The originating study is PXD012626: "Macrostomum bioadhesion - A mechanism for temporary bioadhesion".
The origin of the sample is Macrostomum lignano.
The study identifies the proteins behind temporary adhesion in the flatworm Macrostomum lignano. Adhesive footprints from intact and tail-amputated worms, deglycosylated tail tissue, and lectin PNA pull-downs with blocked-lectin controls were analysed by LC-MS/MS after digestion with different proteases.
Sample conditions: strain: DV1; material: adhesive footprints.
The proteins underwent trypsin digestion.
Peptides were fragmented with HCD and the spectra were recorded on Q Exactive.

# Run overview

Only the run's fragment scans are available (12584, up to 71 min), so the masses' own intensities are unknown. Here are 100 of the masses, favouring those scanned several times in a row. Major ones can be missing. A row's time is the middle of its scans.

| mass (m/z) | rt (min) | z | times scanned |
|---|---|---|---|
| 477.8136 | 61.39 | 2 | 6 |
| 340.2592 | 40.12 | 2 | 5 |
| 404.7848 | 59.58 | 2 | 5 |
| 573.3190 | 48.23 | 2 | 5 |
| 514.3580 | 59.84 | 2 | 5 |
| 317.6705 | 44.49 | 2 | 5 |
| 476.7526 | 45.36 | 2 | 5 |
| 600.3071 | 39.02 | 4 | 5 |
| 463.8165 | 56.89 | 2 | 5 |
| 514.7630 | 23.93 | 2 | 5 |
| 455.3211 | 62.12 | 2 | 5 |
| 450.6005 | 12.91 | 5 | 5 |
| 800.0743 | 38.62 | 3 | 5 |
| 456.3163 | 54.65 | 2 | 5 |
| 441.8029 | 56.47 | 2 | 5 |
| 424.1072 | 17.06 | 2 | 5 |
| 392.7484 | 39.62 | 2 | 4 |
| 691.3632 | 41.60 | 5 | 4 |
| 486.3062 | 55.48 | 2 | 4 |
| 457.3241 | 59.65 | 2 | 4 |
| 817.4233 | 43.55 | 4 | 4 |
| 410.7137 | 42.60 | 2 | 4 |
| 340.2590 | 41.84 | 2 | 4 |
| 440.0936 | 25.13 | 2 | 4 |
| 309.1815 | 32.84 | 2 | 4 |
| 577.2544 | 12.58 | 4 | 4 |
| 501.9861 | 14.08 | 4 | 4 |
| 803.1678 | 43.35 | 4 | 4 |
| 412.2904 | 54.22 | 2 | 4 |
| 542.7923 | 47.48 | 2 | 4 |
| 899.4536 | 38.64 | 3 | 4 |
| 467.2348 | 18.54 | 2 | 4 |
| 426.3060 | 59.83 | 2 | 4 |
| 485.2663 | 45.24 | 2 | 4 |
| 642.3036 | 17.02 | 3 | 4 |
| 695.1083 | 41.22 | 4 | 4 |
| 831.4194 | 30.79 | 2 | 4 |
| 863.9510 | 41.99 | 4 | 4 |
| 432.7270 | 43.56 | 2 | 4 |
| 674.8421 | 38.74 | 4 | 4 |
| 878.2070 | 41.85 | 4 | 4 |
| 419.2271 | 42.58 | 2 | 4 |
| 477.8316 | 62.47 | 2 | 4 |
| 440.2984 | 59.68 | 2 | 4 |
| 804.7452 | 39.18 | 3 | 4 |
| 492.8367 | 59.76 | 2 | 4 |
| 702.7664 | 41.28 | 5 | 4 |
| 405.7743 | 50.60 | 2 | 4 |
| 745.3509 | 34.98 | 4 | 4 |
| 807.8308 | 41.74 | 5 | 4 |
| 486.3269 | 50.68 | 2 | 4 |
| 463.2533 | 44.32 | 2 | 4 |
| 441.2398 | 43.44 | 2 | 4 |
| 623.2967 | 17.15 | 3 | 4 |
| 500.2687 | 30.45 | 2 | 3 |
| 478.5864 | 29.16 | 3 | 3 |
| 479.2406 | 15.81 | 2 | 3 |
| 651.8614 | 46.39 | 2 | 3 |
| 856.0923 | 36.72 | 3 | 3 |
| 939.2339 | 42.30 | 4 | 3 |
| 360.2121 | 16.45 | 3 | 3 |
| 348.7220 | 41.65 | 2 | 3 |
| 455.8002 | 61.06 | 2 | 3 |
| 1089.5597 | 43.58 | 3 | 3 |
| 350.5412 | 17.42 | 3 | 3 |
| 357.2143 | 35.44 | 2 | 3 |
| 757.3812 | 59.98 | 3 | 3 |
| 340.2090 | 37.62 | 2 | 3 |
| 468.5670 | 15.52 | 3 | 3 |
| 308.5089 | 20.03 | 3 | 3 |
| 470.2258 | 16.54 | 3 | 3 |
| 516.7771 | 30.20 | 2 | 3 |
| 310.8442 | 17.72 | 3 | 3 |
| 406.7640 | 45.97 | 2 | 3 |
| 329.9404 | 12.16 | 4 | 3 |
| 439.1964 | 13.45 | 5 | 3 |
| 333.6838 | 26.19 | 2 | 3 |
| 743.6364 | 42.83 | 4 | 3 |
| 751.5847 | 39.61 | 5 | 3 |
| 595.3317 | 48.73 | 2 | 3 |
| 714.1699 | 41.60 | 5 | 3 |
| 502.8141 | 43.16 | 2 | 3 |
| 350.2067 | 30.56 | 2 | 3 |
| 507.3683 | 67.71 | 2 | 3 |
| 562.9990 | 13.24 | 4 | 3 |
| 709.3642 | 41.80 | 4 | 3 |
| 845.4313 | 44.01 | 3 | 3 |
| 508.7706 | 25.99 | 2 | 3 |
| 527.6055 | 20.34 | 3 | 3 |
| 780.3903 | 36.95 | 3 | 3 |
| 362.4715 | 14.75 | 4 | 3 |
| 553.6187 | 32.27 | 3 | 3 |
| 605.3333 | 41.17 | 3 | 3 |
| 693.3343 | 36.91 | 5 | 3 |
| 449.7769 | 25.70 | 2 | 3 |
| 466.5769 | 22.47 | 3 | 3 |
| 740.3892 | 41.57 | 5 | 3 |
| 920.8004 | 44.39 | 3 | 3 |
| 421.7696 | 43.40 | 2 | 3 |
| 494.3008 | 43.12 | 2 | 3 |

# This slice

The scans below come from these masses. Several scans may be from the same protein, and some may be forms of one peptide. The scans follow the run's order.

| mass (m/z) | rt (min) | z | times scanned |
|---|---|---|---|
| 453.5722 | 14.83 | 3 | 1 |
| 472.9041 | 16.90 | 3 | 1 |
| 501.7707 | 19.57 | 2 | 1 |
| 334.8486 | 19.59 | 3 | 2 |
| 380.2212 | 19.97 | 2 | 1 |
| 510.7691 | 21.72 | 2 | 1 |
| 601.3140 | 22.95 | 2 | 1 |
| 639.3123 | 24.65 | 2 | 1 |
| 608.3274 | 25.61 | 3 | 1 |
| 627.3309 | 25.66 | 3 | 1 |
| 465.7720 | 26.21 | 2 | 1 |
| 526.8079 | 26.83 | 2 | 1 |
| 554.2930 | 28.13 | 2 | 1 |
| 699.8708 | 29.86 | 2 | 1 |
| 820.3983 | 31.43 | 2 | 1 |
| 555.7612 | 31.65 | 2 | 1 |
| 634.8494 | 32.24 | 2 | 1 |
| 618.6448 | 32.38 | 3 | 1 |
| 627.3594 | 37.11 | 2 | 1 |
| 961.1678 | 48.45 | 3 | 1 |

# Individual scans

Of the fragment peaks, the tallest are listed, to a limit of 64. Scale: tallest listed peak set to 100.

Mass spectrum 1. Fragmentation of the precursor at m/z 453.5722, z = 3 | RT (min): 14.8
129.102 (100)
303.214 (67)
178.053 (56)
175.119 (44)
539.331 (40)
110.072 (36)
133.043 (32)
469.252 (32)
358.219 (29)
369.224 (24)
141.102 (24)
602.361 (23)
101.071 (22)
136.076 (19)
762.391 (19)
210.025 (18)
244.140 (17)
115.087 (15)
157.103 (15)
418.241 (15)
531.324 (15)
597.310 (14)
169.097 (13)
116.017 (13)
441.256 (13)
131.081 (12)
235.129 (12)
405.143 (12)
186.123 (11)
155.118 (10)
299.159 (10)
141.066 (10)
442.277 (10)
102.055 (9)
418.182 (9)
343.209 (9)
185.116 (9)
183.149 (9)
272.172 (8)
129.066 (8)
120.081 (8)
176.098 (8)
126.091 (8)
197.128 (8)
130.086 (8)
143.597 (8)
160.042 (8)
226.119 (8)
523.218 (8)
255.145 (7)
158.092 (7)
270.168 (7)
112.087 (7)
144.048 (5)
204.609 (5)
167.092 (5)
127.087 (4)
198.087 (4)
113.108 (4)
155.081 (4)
Peptide: RSPQQC[Carbamidomethyl]AIDKR 90%
From: WSC domain-containing protein (A0A1I8GNH5)
Peak labels: imm(Q) at 101.071, imm(R-NH3) at 112.087, imm(C(cam)) at 133.043, y_2-NH3++ at 143.597, y_1-NH3+ at 158.092, y_1+ at 175.119, b_4++ at 235.129, b_2+ at 244.140, b_5++ at 299.159, y_2+ at 303.214, y_3+ at 418.241, a_4+ at 441.256, b_4+ at 469.252, y_4+ at 531.324, b_5+ at 597.310, y_5+ at 602.361, y_6+ at 762.391

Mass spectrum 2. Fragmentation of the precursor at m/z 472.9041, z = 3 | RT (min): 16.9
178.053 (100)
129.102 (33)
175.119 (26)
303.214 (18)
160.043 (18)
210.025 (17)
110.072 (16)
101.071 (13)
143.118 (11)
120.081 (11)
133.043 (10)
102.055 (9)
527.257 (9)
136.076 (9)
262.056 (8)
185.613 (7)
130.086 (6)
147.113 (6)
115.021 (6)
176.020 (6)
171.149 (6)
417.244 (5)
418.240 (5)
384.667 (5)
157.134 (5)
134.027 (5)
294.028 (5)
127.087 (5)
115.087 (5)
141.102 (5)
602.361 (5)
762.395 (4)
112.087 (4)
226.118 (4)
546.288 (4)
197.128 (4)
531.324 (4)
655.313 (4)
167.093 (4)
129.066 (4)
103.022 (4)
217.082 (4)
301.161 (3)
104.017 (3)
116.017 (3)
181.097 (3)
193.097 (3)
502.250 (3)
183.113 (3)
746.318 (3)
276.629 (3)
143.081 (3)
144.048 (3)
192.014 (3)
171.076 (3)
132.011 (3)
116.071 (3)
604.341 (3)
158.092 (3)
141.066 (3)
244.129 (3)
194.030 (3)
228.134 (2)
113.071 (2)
Peptide: [Carbamidomethyl]-RSPEQC[Carbamidomethyl]AIDKR 70%
From: WSC domain-containing protein (A0A1I8GNH5) (or a close relative), if the peptide is right
Peak labels: imm(Q) at 101.071, imm(E) at 102.055, imm(R-NH3) at 112.087, imm(C(cam)) at 133.043, y_1-NH3+ at 158.092, y_1+ at 175.119, b_2+ at 301.161, y_2+ at 303.214, y_3+ at 418.240, b_4+ at 527.257, y_4+ at 531.324, y_5+ at 602.361, b_5+ at 655.313, y_6+ at 762.395

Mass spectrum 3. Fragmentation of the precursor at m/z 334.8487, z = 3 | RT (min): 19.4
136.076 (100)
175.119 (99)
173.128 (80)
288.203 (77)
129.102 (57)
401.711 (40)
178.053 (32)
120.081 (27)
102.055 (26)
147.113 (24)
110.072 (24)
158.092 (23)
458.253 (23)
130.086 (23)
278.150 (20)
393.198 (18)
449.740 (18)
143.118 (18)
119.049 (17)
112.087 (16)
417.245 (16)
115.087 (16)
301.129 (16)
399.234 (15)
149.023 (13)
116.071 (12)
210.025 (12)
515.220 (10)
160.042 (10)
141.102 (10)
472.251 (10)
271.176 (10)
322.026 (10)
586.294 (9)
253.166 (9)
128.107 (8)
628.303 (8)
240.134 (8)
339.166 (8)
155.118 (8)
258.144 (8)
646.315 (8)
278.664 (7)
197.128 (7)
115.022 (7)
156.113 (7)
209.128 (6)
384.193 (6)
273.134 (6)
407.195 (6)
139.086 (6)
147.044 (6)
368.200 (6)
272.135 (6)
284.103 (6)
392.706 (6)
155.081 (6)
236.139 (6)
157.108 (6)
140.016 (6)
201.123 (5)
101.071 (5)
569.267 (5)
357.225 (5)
Peptide: SLRDNELR 99%
From: VWFD domain-containing protein (A0A1I8IM20)
Peak labels: imm(E) at 102.055, imm(R-NH3) at 112.087, y_1-H2O+ at 157.108, y_1-NH3+ at 158.092, a_2+ at 173.128, y_1+ at 175.119, b_2+ at 201.123, y_3++ at 209.128, y_2-NH3+ at 271.176, internal RD at 272.135, y_2+ at 288.203, b_3+ at 357.225, y_6-H2O++ at 392.706, y_6-NH3++ at 393.198, y_3-H2O+ at 399.234, y_6++ at 401.711, y_3+ at 417.245, y_7-NH3++ at 449.740, y_7++ at 458.253, b_4+ at 472.251, internal RDNE at 515.220, b_5-NH3+ at 569.267, b_5+ at 586.294, y_5-H2O+ at 628.303, y_5+ at 646.315

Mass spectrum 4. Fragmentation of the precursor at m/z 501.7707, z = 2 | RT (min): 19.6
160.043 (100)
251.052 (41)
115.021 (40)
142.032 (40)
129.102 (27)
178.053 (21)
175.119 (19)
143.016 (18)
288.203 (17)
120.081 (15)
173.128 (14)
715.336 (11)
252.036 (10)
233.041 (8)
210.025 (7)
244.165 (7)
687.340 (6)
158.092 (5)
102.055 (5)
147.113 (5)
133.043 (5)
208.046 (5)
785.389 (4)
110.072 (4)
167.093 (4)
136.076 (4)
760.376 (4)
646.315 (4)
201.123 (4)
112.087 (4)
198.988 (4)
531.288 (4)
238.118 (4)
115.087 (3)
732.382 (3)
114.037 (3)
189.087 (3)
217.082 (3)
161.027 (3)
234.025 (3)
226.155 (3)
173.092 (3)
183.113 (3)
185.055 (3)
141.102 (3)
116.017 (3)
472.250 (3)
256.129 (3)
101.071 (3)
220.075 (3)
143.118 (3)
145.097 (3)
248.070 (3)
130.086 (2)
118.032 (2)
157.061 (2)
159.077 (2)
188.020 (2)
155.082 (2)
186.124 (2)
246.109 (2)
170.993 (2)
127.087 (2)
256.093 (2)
Same neutral mass as scan 3, in a different charge state and at about the same time. Shared peaks include scan 3's b_2+, b_4+, y_1+, y_2+ and y_5+.
Peptide: SLRDNELR 98%
From: VWFD domain-containing protein (A0A1I8IM20)
Peak labels: imm(E) at 102.055, imm(R-NH3) at 112.087, y_1-NH3+ at 158.092, a_2+ at 173.128, y_1+ at 175.119, b_2-H2O+ at 183.113, b_2+ at 201.123, y_2+ at 288.203, b_4+ at 472.250, y_4+ at 531.288, y_5+ at 646.315, a_6+ at 687.340, b_6+ at 715.336, y_6-NH3+ at 785.389

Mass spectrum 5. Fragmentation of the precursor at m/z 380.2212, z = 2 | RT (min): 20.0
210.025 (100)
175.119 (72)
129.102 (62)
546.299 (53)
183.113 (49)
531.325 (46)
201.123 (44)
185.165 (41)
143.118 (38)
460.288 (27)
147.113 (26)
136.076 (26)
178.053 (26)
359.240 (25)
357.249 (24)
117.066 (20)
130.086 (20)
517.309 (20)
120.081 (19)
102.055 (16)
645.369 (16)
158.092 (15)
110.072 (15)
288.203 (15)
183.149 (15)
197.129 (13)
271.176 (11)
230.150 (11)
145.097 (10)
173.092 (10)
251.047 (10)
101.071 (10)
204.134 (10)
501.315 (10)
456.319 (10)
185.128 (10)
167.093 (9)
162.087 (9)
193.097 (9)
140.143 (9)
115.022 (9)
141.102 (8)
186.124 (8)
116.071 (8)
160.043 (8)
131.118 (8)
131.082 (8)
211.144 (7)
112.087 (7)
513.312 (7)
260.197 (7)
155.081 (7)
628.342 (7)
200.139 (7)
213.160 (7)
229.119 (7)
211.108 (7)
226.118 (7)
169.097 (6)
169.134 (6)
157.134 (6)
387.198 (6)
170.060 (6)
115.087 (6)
Peptide: EVATAIR 85%
From: Small ribosomal subunit protein uS5 (A0A1I8HXS2)
Peak labels: a_1+ at 102.055, imm(R-NH3) at 112.087, y_1-NH3+ at 158.092, y_1+ at 175.119, a_2+ at 201.123, b_2-H2O+ at 211.108, b_2+ at 229.119, y_2-NH3+ at 271.176, y_2+ at 288.203, y_3+ at 359.240, y_4+ at 460.288, y_5-H2O+ at 513.312, y_5+ at 531.325

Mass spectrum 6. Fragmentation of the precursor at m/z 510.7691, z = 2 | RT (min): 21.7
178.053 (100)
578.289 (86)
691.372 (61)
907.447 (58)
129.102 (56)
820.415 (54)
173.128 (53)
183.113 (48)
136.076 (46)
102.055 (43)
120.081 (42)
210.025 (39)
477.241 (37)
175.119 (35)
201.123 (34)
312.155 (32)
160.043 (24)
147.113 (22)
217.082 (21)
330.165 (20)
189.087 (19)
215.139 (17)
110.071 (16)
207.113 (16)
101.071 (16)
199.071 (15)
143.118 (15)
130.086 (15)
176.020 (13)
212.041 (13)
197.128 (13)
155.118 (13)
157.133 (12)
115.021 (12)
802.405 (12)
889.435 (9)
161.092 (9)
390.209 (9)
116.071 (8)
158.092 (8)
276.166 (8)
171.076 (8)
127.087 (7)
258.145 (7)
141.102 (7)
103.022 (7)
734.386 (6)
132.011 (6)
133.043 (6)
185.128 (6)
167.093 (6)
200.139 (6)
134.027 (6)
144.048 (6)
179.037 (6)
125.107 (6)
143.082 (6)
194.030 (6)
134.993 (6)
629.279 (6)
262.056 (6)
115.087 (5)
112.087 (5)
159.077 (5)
Peptide: LSELTSNTR 99%
From: Peptidase M12B domain-containing protein (A0A1I8JL24)
Peak labels: imm(E) at 102.055, imm(R-NH3) at 112.087, y_1-NH3+ at 158.092, internal TS-CO at 161.092, internal TS-H2O at 171.076, a_2+ at 173.128, y_1+ at 175.119, b_2-H2O+ at 183.113, internal TS at 189.087, internal LT-H2O at 197.128, internal SE-H2O at 199.071, b_2+ at 201.123, internal LT at 215.139, internal SE at 217.082, y_2+ at 276.166, b_3-H2O+ at 312.155, b_3+ at 330.165, y_3+ at 390.209, y_4+ at 477.241, y_5+ at 578.289, y_6+ at 691.372, y_7-H2O+ at 802.405, y_7+ at 820.415, y_8-H2O+ at 889.435, y_8+ at 907.447

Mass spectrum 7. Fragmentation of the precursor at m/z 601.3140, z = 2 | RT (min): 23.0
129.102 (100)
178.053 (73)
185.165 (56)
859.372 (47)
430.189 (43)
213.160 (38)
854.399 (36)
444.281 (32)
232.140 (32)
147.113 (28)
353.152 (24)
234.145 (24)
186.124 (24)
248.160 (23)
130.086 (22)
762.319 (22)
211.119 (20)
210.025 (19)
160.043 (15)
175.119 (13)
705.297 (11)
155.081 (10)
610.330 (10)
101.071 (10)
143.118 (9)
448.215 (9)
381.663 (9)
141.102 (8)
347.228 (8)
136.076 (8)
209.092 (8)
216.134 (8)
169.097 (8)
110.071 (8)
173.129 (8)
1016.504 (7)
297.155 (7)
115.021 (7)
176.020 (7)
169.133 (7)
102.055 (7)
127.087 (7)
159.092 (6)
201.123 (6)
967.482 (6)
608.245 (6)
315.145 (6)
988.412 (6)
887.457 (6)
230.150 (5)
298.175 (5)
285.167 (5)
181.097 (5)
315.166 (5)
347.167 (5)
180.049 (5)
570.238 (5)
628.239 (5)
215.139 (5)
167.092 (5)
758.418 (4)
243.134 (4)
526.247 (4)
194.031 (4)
Peptide: GKEEWQPVTK 99%
From: Small ribosomal subunit protein uS5 (A0A1I8HXS2)
Peak labels: imm(Q) at 101.071, imm(E) at 102.055, y_1-H2O+ at 129.102, y_1-NH3+ at 130.086, y_1+ at 147.113, imm(W) at 159.092, b_2-NH3+ at 169.097, b_2+ at 186.124, y_2-H2O+ at 230.150, y_2+ at 248.160, b_3-H2O+ at 297.155, b_3+ at 315.166, y_3+ at 347.228, y_4+ at 444.281, y_6+ at 758.418, y_7+ at 887.457, y_8+ at 1016.504
Probable co-eluting peptide: VLEPGPC[Carbamidomethyl]TDGR (2+), giving y_1+ at 175.119, b_2+ at 213.160, y_2+ at 232.140, y_3+ at 347.167, y_4+ at 448.215, y_5+ at 608.245, y_6+ at 705.297, y_7+ at 762.319, y_8+ at 859.372, y_9+ at 988.412

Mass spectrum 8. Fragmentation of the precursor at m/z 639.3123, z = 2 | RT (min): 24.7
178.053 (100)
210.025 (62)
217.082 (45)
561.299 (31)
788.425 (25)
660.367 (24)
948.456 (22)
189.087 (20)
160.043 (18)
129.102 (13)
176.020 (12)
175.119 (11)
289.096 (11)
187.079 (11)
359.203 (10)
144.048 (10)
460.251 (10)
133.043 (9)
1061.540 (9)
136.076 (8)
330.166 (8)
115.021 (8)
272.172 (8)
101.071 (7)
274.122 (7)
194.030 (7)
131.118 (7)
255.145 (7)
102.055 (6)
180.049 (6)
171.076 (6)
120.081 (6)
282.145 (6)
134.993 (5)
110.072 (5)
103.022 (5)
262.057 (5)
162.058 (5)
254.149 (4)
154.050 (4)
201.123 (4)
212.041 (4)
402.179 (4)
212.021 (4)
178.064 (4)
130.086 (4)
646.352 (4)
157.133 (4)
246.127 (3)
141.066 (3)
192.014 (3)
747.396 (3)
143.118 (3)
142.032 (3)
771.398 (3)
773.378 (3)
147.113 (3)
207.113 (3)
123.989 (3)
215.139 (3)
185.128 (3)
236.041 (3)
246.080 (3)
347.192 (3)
Peptide: SELC[Carbamidomethyl]QVTTSPR 99%
From: VWFD domain-containing protein (A0A1I8IM20)
Peak labels: imm(Q) at 101.071, imm(E) at 102.055, imm(C(cam)) at 133.043, y_1+ at 175.119, a_2+ at 189.087, b_2+ at 217.082, y_2-NH3+ at 255.145, y_2+ at 272.172, b_3+ at 330.166, y_3+ at 359.203, internal LC[Carbamidomethyl]Q at 402.179, y_4+ at 460.251, y_5+ at 561.299, y_6+ at 660.367, y_7-NH3+ at 771.398, y_7+ at 788.425, y_8+ at 948.456, y_9+ at 1061.540

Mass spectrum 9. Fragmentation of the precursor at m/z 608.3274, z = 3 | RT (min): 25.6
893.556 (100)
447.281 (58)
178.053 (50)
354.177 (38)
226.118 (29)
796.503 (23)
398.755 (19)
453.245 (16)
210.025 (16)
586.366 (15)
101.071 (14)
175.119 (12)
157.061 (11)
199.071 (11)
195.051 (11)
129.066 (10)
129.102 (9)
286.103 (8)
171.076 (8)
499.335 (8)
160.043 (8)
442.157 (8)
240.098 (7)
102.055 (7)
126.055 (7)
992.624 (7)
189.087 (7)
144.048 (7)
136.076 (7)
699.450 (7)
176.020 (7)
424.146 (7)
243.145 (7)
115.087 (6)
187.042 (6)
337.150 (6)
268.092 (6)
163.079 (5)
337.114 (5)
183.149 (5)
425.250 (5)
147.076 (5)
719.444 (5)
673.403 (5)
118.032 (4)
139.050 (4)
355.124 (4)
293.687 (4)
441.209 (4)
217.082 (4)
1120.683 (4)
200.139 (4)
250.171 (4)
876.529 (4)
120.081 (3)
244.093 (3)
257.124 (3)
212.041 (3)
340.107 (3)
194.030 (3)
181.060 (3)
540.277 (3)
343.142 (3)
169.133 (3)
Peptide: ESSSSPQQVPPISPVKR 99%
From: VWFD domain-containing protein (A0A1I8IM20)
Peak labels: imm(Q) at 101.071, a_1+ at 102.055, y_1+ at 175.119, a_2+ at 189.087, b_2-H2O+ at 199.071, b_2+ at 217.082, internal PQ at 226.118, y_4++ at 250.171, internal QQ at 257.124, b_3-H2O+ at 286.103, y_5++ at 293.687, internal PQQ at 354.177, y_7++ at 398.755, internal SPQQ at 441.209, y_8++ at 447.281, internal PQQV at 453.245, y_4+ at 499.335, y_5+ at 586.366, y_12++ at 673.403, y_6+ at 699.450, y_7+ at 796.503, y_8-NH3+ at 876.529, y_8+ at 893.556, y_9+ at 992.624, y_10+ at 1120.683

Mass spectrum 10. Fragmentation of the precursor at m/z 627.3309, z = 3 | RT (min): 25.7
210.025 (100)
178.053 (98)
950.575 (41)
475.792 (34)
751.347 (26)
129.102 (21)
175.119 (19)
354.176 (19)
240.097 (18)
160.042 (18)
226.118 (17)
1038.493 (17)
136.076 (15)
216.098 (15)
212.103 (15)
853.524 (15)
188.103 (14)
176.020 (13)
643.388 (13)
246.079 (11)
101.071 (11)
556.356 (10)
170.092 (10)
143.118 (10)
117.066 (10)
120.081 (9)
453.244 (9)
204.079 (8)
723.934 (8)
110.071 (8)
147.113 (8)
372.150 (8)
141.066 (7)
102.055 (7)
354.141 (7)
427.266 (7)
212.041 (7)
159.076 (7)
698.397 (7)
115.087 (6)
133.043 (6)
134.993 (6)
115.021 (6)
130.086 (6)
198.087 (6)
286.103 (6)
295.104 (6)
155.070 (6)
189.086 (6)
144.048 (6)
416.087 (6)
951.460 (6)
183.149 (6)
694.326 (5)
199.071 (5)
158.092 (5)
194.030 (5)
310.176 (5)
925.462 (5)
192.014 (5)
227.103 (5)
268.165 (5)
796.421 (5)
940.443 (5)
Peptide: ESSSSPQQVPPISPVK[Carbamidomethyl]R 40%
From: VWFD domain-containing protein (A0A1I8IM20), if the peptide is right
Peak labels: imm(Q) at 101.071, a_1+ at 102.055, y_1-NH3+ at 158.092, y_1+ at 175.119, a_2+ at 189.086, b_2-H2O+ at 199.071, b_3-H2O+ at 286.103, internal PQQ at 354.176, y_7++ at 427.266, internal PQQV at 453.244, y_8++ at 475.792, y_4+ at 556.356, y_5+ at 643.388, y_7+ at 853.524, y_8+ at 950.575

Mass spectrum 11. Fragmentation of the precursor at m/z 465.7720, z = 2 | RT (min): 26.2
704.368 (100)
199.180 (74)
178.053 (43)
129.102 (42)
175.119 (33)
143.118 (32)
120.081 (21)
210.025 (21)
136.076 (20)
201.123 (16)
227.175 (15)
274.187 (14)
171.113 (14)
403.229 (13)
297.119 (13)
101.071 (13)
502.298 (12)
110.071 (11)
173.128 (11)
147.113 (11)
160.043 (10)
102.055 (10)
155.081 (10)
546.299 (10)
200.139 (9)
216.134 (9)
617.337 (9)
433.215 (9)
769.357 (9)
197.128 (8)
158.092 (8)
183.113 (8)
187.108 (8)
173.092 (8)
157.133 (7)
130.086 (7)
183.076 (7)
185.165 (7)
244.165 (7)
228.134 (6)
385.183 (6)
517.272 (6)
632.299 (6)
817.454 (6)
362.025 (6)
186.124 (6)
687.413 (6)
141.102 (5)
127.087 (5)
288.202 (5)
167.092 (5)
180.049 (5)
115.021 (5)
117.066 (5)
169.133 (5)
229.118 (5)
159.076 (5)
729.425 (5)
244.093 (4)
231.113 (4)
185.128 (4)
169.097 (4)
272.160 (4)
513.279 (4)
Peptide: LISALNSGR 99%
From: SERPIN domain-containing protein (A0A1I8II31)
Peak labels: y_1-NH3+ at 158.092, y_1+ at 175.119, a_2+ at 199.180, b_2+ at 227.175, internal ISA at 272.160, y_4+ at 433.215, y_5+ at 546.299, y_6+ at 617.337, y_7+ at 704.368, y_8+ at 817.454

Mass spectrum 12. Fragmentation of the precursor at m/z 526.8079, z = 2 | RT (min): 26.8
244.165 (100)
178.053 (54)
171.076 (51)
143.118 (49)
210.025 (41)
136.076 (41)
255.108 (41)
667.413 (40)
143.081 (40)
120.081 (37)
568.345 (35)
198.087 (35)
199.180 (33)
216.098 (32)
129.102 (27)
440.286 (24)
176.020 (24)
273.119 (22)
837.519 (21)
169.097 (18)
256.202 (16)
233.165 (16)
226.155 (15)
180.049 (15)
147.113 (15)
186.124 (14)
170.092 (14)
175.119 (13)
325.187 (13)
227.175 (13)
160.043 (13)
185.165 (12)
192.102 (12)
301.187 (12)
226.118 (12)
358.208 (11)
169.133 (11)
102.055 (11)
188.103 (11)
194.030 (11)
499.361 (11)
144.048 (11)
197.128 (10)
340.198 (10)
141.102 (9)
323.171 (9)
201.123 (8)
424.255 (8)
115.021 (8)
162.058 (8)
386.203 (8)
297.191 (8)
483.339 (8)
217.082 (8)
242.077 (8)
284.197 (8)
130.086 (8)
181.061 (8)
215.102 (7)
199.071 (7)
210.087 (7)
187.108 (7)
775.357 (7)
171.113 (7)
Peptide: [Carbamidomethyl]-GTGIVGAPVPK 65%
From: Small ribosomal subunit protein uS5 (A0A1I8HXS2), if the peptide is right
Peak labels: y_1-H2O+ at 129.102, y_1-NH3+ at 130.086, y_1+ at 147.113, a_2+ at 188.103, b_2-H2O+ at 198.087, b_2+ at 216.098, internal GAP at 226.118, y_2-H2O+ at 226.155, y_2+ at 244.165, b_3-H2O+ at 255.108, b_3+ at 273.119, internal VGAP at 325.187, a_4+ at 358.208, b_4+ at 386.203, y_4+ at 440.286, y_6+ at 568.345, y_7+ at 667.413, y_9+ at 837.519

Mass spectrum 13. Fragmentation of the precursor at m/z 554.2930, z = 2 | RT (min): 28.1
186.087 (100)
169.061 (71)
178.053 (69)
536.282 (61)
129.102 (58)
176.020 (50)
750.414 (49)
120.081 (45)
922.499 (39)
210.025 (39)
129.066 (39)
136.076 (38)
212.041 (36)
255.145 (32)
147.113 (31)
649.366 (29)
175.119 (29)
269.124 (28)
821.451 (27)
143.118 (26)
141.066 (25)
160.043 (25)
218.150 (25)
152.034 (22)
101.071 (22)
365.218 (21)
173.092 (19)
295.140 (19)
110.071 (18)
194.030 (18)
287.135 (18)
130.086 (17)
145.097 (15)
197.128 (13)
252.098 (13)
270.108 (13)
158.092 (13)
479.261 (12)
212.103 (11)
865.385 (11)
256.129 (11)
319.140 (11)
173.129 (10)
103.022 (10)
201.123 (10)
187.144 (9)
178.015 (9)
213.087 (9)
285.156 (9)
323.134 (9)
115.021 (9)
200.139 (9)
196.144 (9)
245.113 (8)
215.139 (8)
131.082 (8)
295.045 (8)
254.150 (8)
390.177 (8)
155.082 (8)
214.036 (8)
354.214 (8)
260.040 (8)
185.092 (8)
Peptide: GQTATLGNFAK 99%
From: Small ribosomal subunit protein uS5 (A0A1I8HXS2)
Peak labels: imm(Q) at 101.071, imm(F) at 120.081, y_1-H2O+ at 129.102, y_1-NH3+ at 130.086, internal TA-CO at 145.097, y_1+ at 147.113, internal TA-H2O at 155.082, a_2+ at 158.092, b_2-NH3+ at 169.061, internal TA at 173.092, b_2+ at 186.087, internal TL-CO at 187.144, internal TL-H2O at 197.128, y_2-H2O+ at 200.139, y_2-NH3+ at 201.123, internal TL at 215.139, y_2+ at 218.150, b_3-H2O+ at 269.124, b_3-NH3+ at 270.108, internal LGN at 285.156, b_3+ at 287.135, internal GNF at 319.140, y_3+ at 365.218, internal GNFA at 390.177, y_4+ at 479.261, y_5+ at 536.282, y_6+ at 649.366, y_7+ at 750.414, y_8+ at 821.451, y_9+ at 922.499

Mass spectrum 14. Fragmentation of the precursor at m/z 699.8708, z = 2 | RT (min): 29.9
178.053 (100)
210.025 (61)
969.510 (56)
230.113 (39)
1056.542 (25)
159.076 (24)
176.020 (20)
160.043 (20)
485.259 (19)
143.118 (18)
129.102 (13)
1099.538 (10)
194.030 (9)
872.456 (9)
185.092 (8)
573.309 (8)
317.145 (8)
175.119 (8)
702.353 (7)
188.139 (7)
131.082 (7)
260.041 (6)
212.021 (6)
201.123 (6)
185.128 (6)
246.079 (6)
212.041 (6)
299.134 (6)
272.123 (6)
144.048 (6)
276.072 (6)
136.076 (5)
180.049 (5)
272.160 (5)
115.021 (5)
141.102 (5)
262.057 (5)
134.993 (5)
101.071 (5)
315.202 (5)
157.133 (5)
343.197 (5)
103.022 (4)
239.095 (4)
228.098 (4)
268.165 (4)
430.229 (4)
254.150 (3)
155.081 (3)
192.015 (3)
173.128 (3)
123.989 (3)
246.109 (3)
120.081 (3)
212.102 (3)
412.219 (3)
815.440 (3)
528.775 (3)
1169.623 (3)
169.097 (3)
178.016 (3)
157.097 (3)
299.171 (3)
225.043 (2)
Peptide: SAALSPGLENAVNR 99%
From: VWFD domain-containing protein (A0A1I8IM20)
Peak labels: a_2+ at 131.082, b_2+ at 159.076, y_1+ at 175.119, b_3-H2O+ at 212.102, b_3+ at 230.113, internal ALS-H2O at 254.150, internal PGL at 268.165, internal ALS at 272.160, a_4+ at 315.202, b_4+ at 343.197, b_5-H2O+ at 412.219, b_5+ at 430.229, y_9++ at 485.259, y_10++ at 528.775, y_5+ at 573.309, y_6+ at 702.353, y_7+ at 815.440, y_8+ at 872.456, y_9+ at 969.510, y_10+ at 1056.542, y_11+ at 1169.623

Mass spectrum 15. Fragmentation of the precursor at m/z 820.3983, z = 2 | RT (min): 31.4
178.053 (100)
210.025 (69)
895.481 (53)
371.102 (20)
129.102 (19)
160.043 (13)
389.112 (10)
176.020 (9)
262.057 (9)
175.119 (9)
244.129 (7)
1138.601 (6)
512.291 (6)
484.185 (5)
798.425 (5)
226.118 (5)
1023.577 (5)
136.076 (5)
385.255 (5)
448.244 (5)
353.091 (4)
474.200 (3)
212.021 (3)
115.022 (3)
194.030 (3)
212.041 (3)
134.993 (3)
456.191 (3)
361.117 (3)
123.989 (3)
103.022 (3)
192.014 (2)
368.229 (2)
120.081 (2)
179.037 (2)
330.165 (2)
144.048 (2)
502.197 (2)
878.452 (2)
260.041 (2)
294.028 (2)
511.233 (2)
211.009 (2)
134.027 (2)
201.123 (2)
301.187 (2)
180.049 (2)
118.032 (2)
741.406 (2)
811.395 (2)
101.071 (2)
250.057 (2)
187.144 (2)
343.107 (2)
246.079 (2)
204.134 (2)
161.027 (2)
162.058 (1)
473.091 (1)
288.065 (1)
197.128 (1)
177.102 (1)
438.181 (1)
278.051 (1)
Peptide: C[Pyro-carbamidomethyl]GSTIDKPGPC[Carbamidomethyl]VPLR 70%
From: VWFD domain-containing protein (A0A1I8IM20), if the peptide is right
Peak labels: y_1+ at 175.119, b_3+ at 288.065, internal TID at 330.165, a_4+ at 361.117, y_3-NH3+ at 368.229, b_4-H2O+ at 371.102, y_3+ at 385.255, b_4+ at 389.112, y_8++ at 448.244, a_5+ at 474.200, b_5-H2O+ at 484.185, b_5+ at 502.197, internal PGPC[Carbamidomethyl]V at 511.233, y_9++ at 512.291, y_6+ at 741.406, y_7+ at 798.425, precursor-H2O++ at 811.395, y_8-NH3+ at 878.452, y_8+ at 895.481, y_9+ at 1023.577, y_10+ at 1138.601

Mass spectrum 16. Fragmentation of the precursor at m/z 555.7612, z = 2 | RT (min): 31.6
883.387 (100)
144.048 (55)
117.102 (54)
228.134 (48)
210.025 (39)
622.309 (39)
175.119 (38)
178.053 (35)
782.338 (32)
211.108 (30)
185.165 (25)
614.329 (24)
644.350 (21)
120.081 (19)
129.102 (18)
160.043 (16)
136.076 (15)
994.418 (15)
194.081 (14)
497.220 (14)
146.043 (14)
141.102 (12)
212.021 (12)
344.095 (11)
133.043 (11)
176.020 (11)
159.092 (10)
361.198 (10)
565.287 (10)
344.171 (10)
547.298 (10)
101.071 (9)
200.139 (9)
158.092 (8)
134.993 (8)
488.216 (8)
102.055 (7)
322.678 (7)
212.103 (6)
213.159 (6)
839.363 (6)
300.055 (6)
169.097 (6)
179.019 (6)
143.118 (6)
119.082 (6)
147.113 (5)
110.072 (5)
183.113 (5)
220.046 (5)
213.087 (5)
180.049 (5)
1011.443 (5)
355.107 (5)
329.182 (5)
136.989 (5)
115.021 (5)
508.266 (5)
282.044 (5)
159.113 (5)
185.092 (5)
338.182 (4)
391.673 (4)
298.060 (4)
Peptide: VQTC[Carbamidomethyl]GGFWR 99%
From: WSC domain-containing protein (A0A1I8GNH5)
Peak labels: imm(Q) at 101.071, imm(F) at 120.081, imm(C(cam)) at 133.043, y_1-NH3+ at 158.092, imm(W) at 159.092, y_1+ at 175.119, a_2+ at 200.139, b_2-NH3+ at 211.108, b_2+ at 228.134, b_3+ at 329.182, y_2-NH3+ at 344.171, y_2+ at 361.198, y_6++ at 391.673, y_8-H2O++ at 497.220, y_3+ at 508.266, y_4+ at 565.287, y_5+ at 622.309, y_6+ at 782.338, y_7+ at 883.387, y_8-NH3+ at 994.418, y_8+ at 1011.443

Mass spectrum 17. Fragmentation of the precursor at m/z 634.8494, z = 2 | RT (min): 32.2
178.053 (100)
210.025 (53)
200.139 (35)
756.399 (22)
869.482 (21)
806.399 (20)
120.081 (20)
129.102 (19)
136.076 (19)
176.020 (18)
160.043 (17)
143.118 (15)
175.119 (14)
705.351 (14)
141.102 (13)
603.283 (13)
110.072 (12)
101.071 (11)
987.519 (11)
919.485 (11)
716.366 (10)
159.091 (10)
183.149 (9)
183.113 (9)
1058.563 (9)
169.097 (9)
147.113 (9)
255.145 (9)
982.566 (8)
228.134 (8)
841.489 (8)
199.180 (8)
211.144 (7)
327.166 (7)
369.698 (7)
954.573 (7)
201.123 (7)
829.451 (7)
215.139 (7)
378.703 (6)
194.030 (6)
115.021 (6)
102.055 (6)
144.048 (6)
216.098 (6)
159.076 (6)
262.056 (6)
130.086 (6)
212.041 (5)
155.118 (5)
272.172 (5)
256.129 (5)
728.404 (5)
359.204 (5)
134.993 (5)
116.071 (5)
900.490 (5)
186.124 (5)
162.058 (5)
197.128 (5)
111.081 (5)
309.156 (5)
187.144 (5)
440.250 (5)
Peptide: LPASALLGQENR 90%
From: Long-chain-acyl-CoA dehydrogenase (BOX15_Mlig010023g1, A0A267EDP9)
Peak labels: imm(Q) at 101.071, imm(E) at 102.055, y_1+ at 175.119, a_2+ at 183.149, b_2+ at 211.144, b_5+ at 440.250, y_5+ at 603.283, y_6+ at 716.366, y_7+ at 829.451, y_8+ at 900.490, y_9+ at 987.519, y_10+ at 1058.563

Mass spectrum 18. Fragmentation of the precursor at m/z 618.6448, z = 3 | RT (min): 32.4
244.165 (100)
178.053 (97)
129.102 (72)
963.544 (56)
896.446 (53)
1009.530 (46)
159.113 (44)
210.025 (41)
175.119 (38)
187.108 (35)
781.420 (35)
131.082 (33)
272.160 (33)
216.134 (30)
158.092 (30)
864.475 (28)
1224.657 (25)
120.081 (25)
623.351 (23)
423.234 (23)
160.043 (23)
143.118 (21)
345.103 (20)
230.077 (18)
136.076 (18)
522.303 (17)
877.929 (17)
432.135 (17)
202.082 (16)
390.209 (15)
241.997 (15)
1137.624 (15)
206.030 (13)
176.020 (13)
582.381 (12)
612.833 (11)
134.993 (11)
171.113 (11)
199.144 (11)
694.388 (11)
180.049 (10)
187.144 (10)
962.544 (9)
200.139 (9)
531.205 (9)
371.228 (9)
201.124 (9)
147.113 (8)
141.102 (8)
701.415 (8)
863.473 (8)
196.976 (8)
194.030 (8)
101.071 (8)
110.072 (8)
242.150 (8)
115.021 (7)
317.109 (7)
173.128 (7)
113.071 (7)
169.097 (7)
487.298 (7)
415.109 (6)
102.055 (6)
Peptide: VSNDDVSKIDSATVTFR 99%
From: VWFD domain-containing protein (A0A1I8IM20)
Peak labels: imm(F) at 120.081, y_1-NH3+ at 158.092, a_2+ at 159.113, b_2-H2O+ at 169.097, y_1+ at 175.119, b_2+ at 187.108, internal ATV at 272.160, internal SND at 317.109, internal NDD at 345.103, y_3+ at 423.234, internal SNDD at 432.135, y_4+ at 522.303, b_5+ at 531.205, y_11++ at 612.833, y_5+ at 623.351, y_6+ at 694.388, y_7+ at 781.420, y_16++ at 877.929, y_8+ at 896.446, y_9+ at 1009.530, y_10+ at 1137.624, y_11+ at 1224.657

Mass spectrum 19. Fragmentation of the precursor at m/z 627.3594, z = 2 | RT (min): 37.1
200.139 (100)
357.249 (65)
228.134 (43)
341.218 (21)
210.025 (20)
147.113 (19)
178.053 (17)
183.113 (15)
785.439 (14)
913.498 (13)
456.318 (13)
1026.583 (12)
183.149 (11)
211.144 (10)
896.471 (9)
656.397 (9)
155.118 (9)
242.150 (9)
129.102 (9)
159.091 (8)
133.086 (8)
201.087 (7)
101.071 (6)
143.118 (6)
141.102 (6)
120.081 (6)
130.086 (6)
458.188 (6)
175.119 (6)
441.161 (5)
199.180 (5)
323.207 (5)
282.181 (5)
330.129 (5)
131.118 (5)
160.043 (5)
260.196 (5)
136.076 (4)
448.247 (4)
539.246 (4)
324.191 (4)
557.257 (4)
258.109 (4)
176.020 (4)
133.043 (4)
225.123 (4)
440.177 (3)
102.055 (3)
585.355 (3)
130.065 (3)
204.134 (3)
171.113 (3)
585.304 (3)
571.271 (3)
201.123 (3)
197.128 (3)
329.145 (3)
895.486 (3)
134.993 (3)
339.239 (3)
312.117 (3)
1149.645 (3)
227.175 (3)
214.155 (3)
Peptide: NLLQEAEVPIK 99%
From: VWFD domain-containing protein (A0A1I8IM20)
Peak labels: imm(Q) at 101.071, imm(E) at 102.055, y_1-H2O+ at 129.102, y_1-NH3+ at 130.086, y_1+ at 147.113, internal PI-CO at 183.149, internal VP at 197.128, internal LL-CO at 199.180, a_2+ at 200.139, internal EA at 201.087, internal PI at 211.144, internal LQ-CO at 214.155, internal LL at 227.175, b_2+ at 228.134, internal LQ at 242.150, internal QE at 258.109, y_2+ at 260.196, internal EAE-H2O at 312.117, b_3-H2O+ at 323.207, b_3-NH3+ at 324.191, internal QEA at 329.145, internal EAE at 330.129, y_3-H2O+ at 339.239, b_3+ at 341.218, y_3+ at 357.249, y_8-H2O++ at 448.247, y_4+ at 456.318, internal QEAE at 458.188, y_5+ at 585.355, y_6+ at 656.397, y_7+ at 785.439, y_8-H2O+ at 895.486, y_8-NH3+ at 896.471, y_8+ at 913.498, y_9+ at 1026.583

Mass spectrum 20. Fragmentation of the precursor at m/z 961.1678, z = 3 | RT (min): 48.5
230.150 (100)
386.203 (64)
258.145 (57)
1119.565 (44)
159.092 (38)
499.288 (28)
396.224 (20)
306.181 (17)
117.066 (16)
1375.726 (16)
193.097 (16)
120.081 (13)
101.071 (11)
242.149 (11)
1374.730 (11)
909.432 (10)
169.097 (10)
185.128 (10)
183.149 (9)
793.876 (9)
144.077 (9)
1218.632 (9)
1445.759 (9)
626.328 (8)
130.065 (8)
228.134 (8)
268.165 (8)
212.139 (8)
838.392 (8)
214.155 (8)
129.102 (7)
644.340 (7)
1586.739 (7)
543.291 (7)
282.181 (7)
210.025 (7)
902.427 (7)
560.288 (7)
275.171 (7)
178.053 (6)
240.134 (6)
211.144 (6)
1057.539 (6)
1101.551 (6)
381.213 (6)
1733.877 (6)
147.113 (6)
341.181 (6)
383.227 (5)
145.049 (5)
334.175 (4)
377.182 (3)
Peptide: no peptide assigned

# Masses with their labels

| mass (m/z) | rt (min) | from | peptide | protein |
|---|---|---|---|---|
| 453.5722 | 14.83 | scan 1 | RSPQQC[Carbamidomethyl]AIDKR | WSC domain-containing protein (A0A1I8GNH5) |
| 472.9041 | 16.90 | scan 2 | [Carbamidomethyl]-RSPEQC[Carbamidomethyl]AIDKR (uncertain) | WSC domain-containing protein (A0A1I8GNH5) (or a close relative), if the peptide is right |
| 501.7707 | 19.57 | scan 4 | SLRDNELR | VWFD domain-containing protein (A0A1I8IM20) |
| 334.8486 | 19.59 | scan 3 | SLRDNELR | VWFD domain-containing protein (A0A1I8IM20) |
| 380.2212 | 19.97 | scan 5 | EVATAIR | Small ribosomal subunit protein uS5 (A0A1I8HXS2) |
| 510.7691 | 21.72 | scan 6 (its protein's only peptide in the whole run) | LSELTSNTR | Peptidase M12B domain-containing protein (A0A1I8JL24) (rests on one peptide) |
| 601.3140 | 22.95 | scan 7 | GKEEWQPVTK | Small ribosomal subunit protein uS5 (A0A1I8HXS2) |
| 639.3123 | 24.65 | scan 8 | SELC[Carbamidomethyl]QVTTSPR | VWFD domain-containing protein (A0A1I8IM20) |
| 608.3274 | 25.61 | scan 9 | ESSSSPQQVPPISPVKR | VWFD domain-containing protein (A0A1I8IM20) |
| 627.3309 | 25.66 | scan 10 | ESSSSPQQVPPISPVK[Carbamidomethyl]R (only a guess) | VWFD domain-containing protein (A0A1I8IM20), if the peptide is right |
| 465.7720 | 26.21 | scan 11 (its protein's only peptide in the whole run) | LISALNSGR | SERPIN domain-containing protein (A0A1I8II31) (rests on one peptide) |
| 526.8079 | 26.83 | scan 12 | [Carbamidomethyl]-GTGIVGAPVPK (uncertain) | Small ribosomal subunit protein uS5 (A0A1I8HXS2), if the peptide is right |
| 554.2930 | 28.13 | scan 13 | GQTATLGNFAK | Small ribosomal subunit protein uS5 (A0A1I8HXS2) |
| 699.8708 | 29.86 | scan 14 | SAALSPGLENAVNR | VWFD domain-containing protein (A0A1I8IM20) |
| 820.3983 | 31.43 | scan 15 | C[Pyro-carbamidomethyl]GSTIDKPGPC[Carbamidomethyl]VPLR (uncertain) | VWFD domain-containing protein (A0A1I8IM20), if the peptide is right |
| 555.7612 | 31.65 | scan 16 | VQTC[Carbamidomethyl]GGFWR | WSC domain-containing protein (A0A1I8GNH5) |
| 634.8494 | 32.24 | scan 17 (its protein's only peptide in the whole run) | LPASALLGQENR | Long-chain-acyl-CoA dehydrogenase (A0A267EDP9) (rests on one peptide) |
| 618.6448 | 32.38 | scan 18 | VSNDDVSKIDSATVTFR | VWFD domain-containing protein (A0A1I8IM20) |
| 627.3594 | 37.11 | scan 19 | NLLQEAEVPIK | VWFD domain-containing protein (A0A1I8IM20) |
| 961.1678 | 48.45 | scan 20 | unlabelled | - |

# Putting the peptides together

- Scans 1 and 16: 2 peptides of WSC domain-containing protein (A0A1I8GNH5). These scans cover residues 192-200 and 214-224 of its 342 residues. Scan 2 may belong here too.
- Scans 3, 4, 8, 9, 14, 18 and 19: 6 peptides of VWFD domain-containing protein (A0A1I8IM20). These scans cover residues 177-190, 727-737, 2072-2079, 2114-2130, 2132-2148 and 2153-2163 of its 2343 residues. Scans 10 and 15 may belong here too.
- Scans 5, 7 and 13: 3 peptides of Small ribosomal subunit protein uS5 (A0A1I8HXS2). These scans cover residues 52-61, 142-148 and 224-234 of its 810 residues. Scan 12 may belong here too.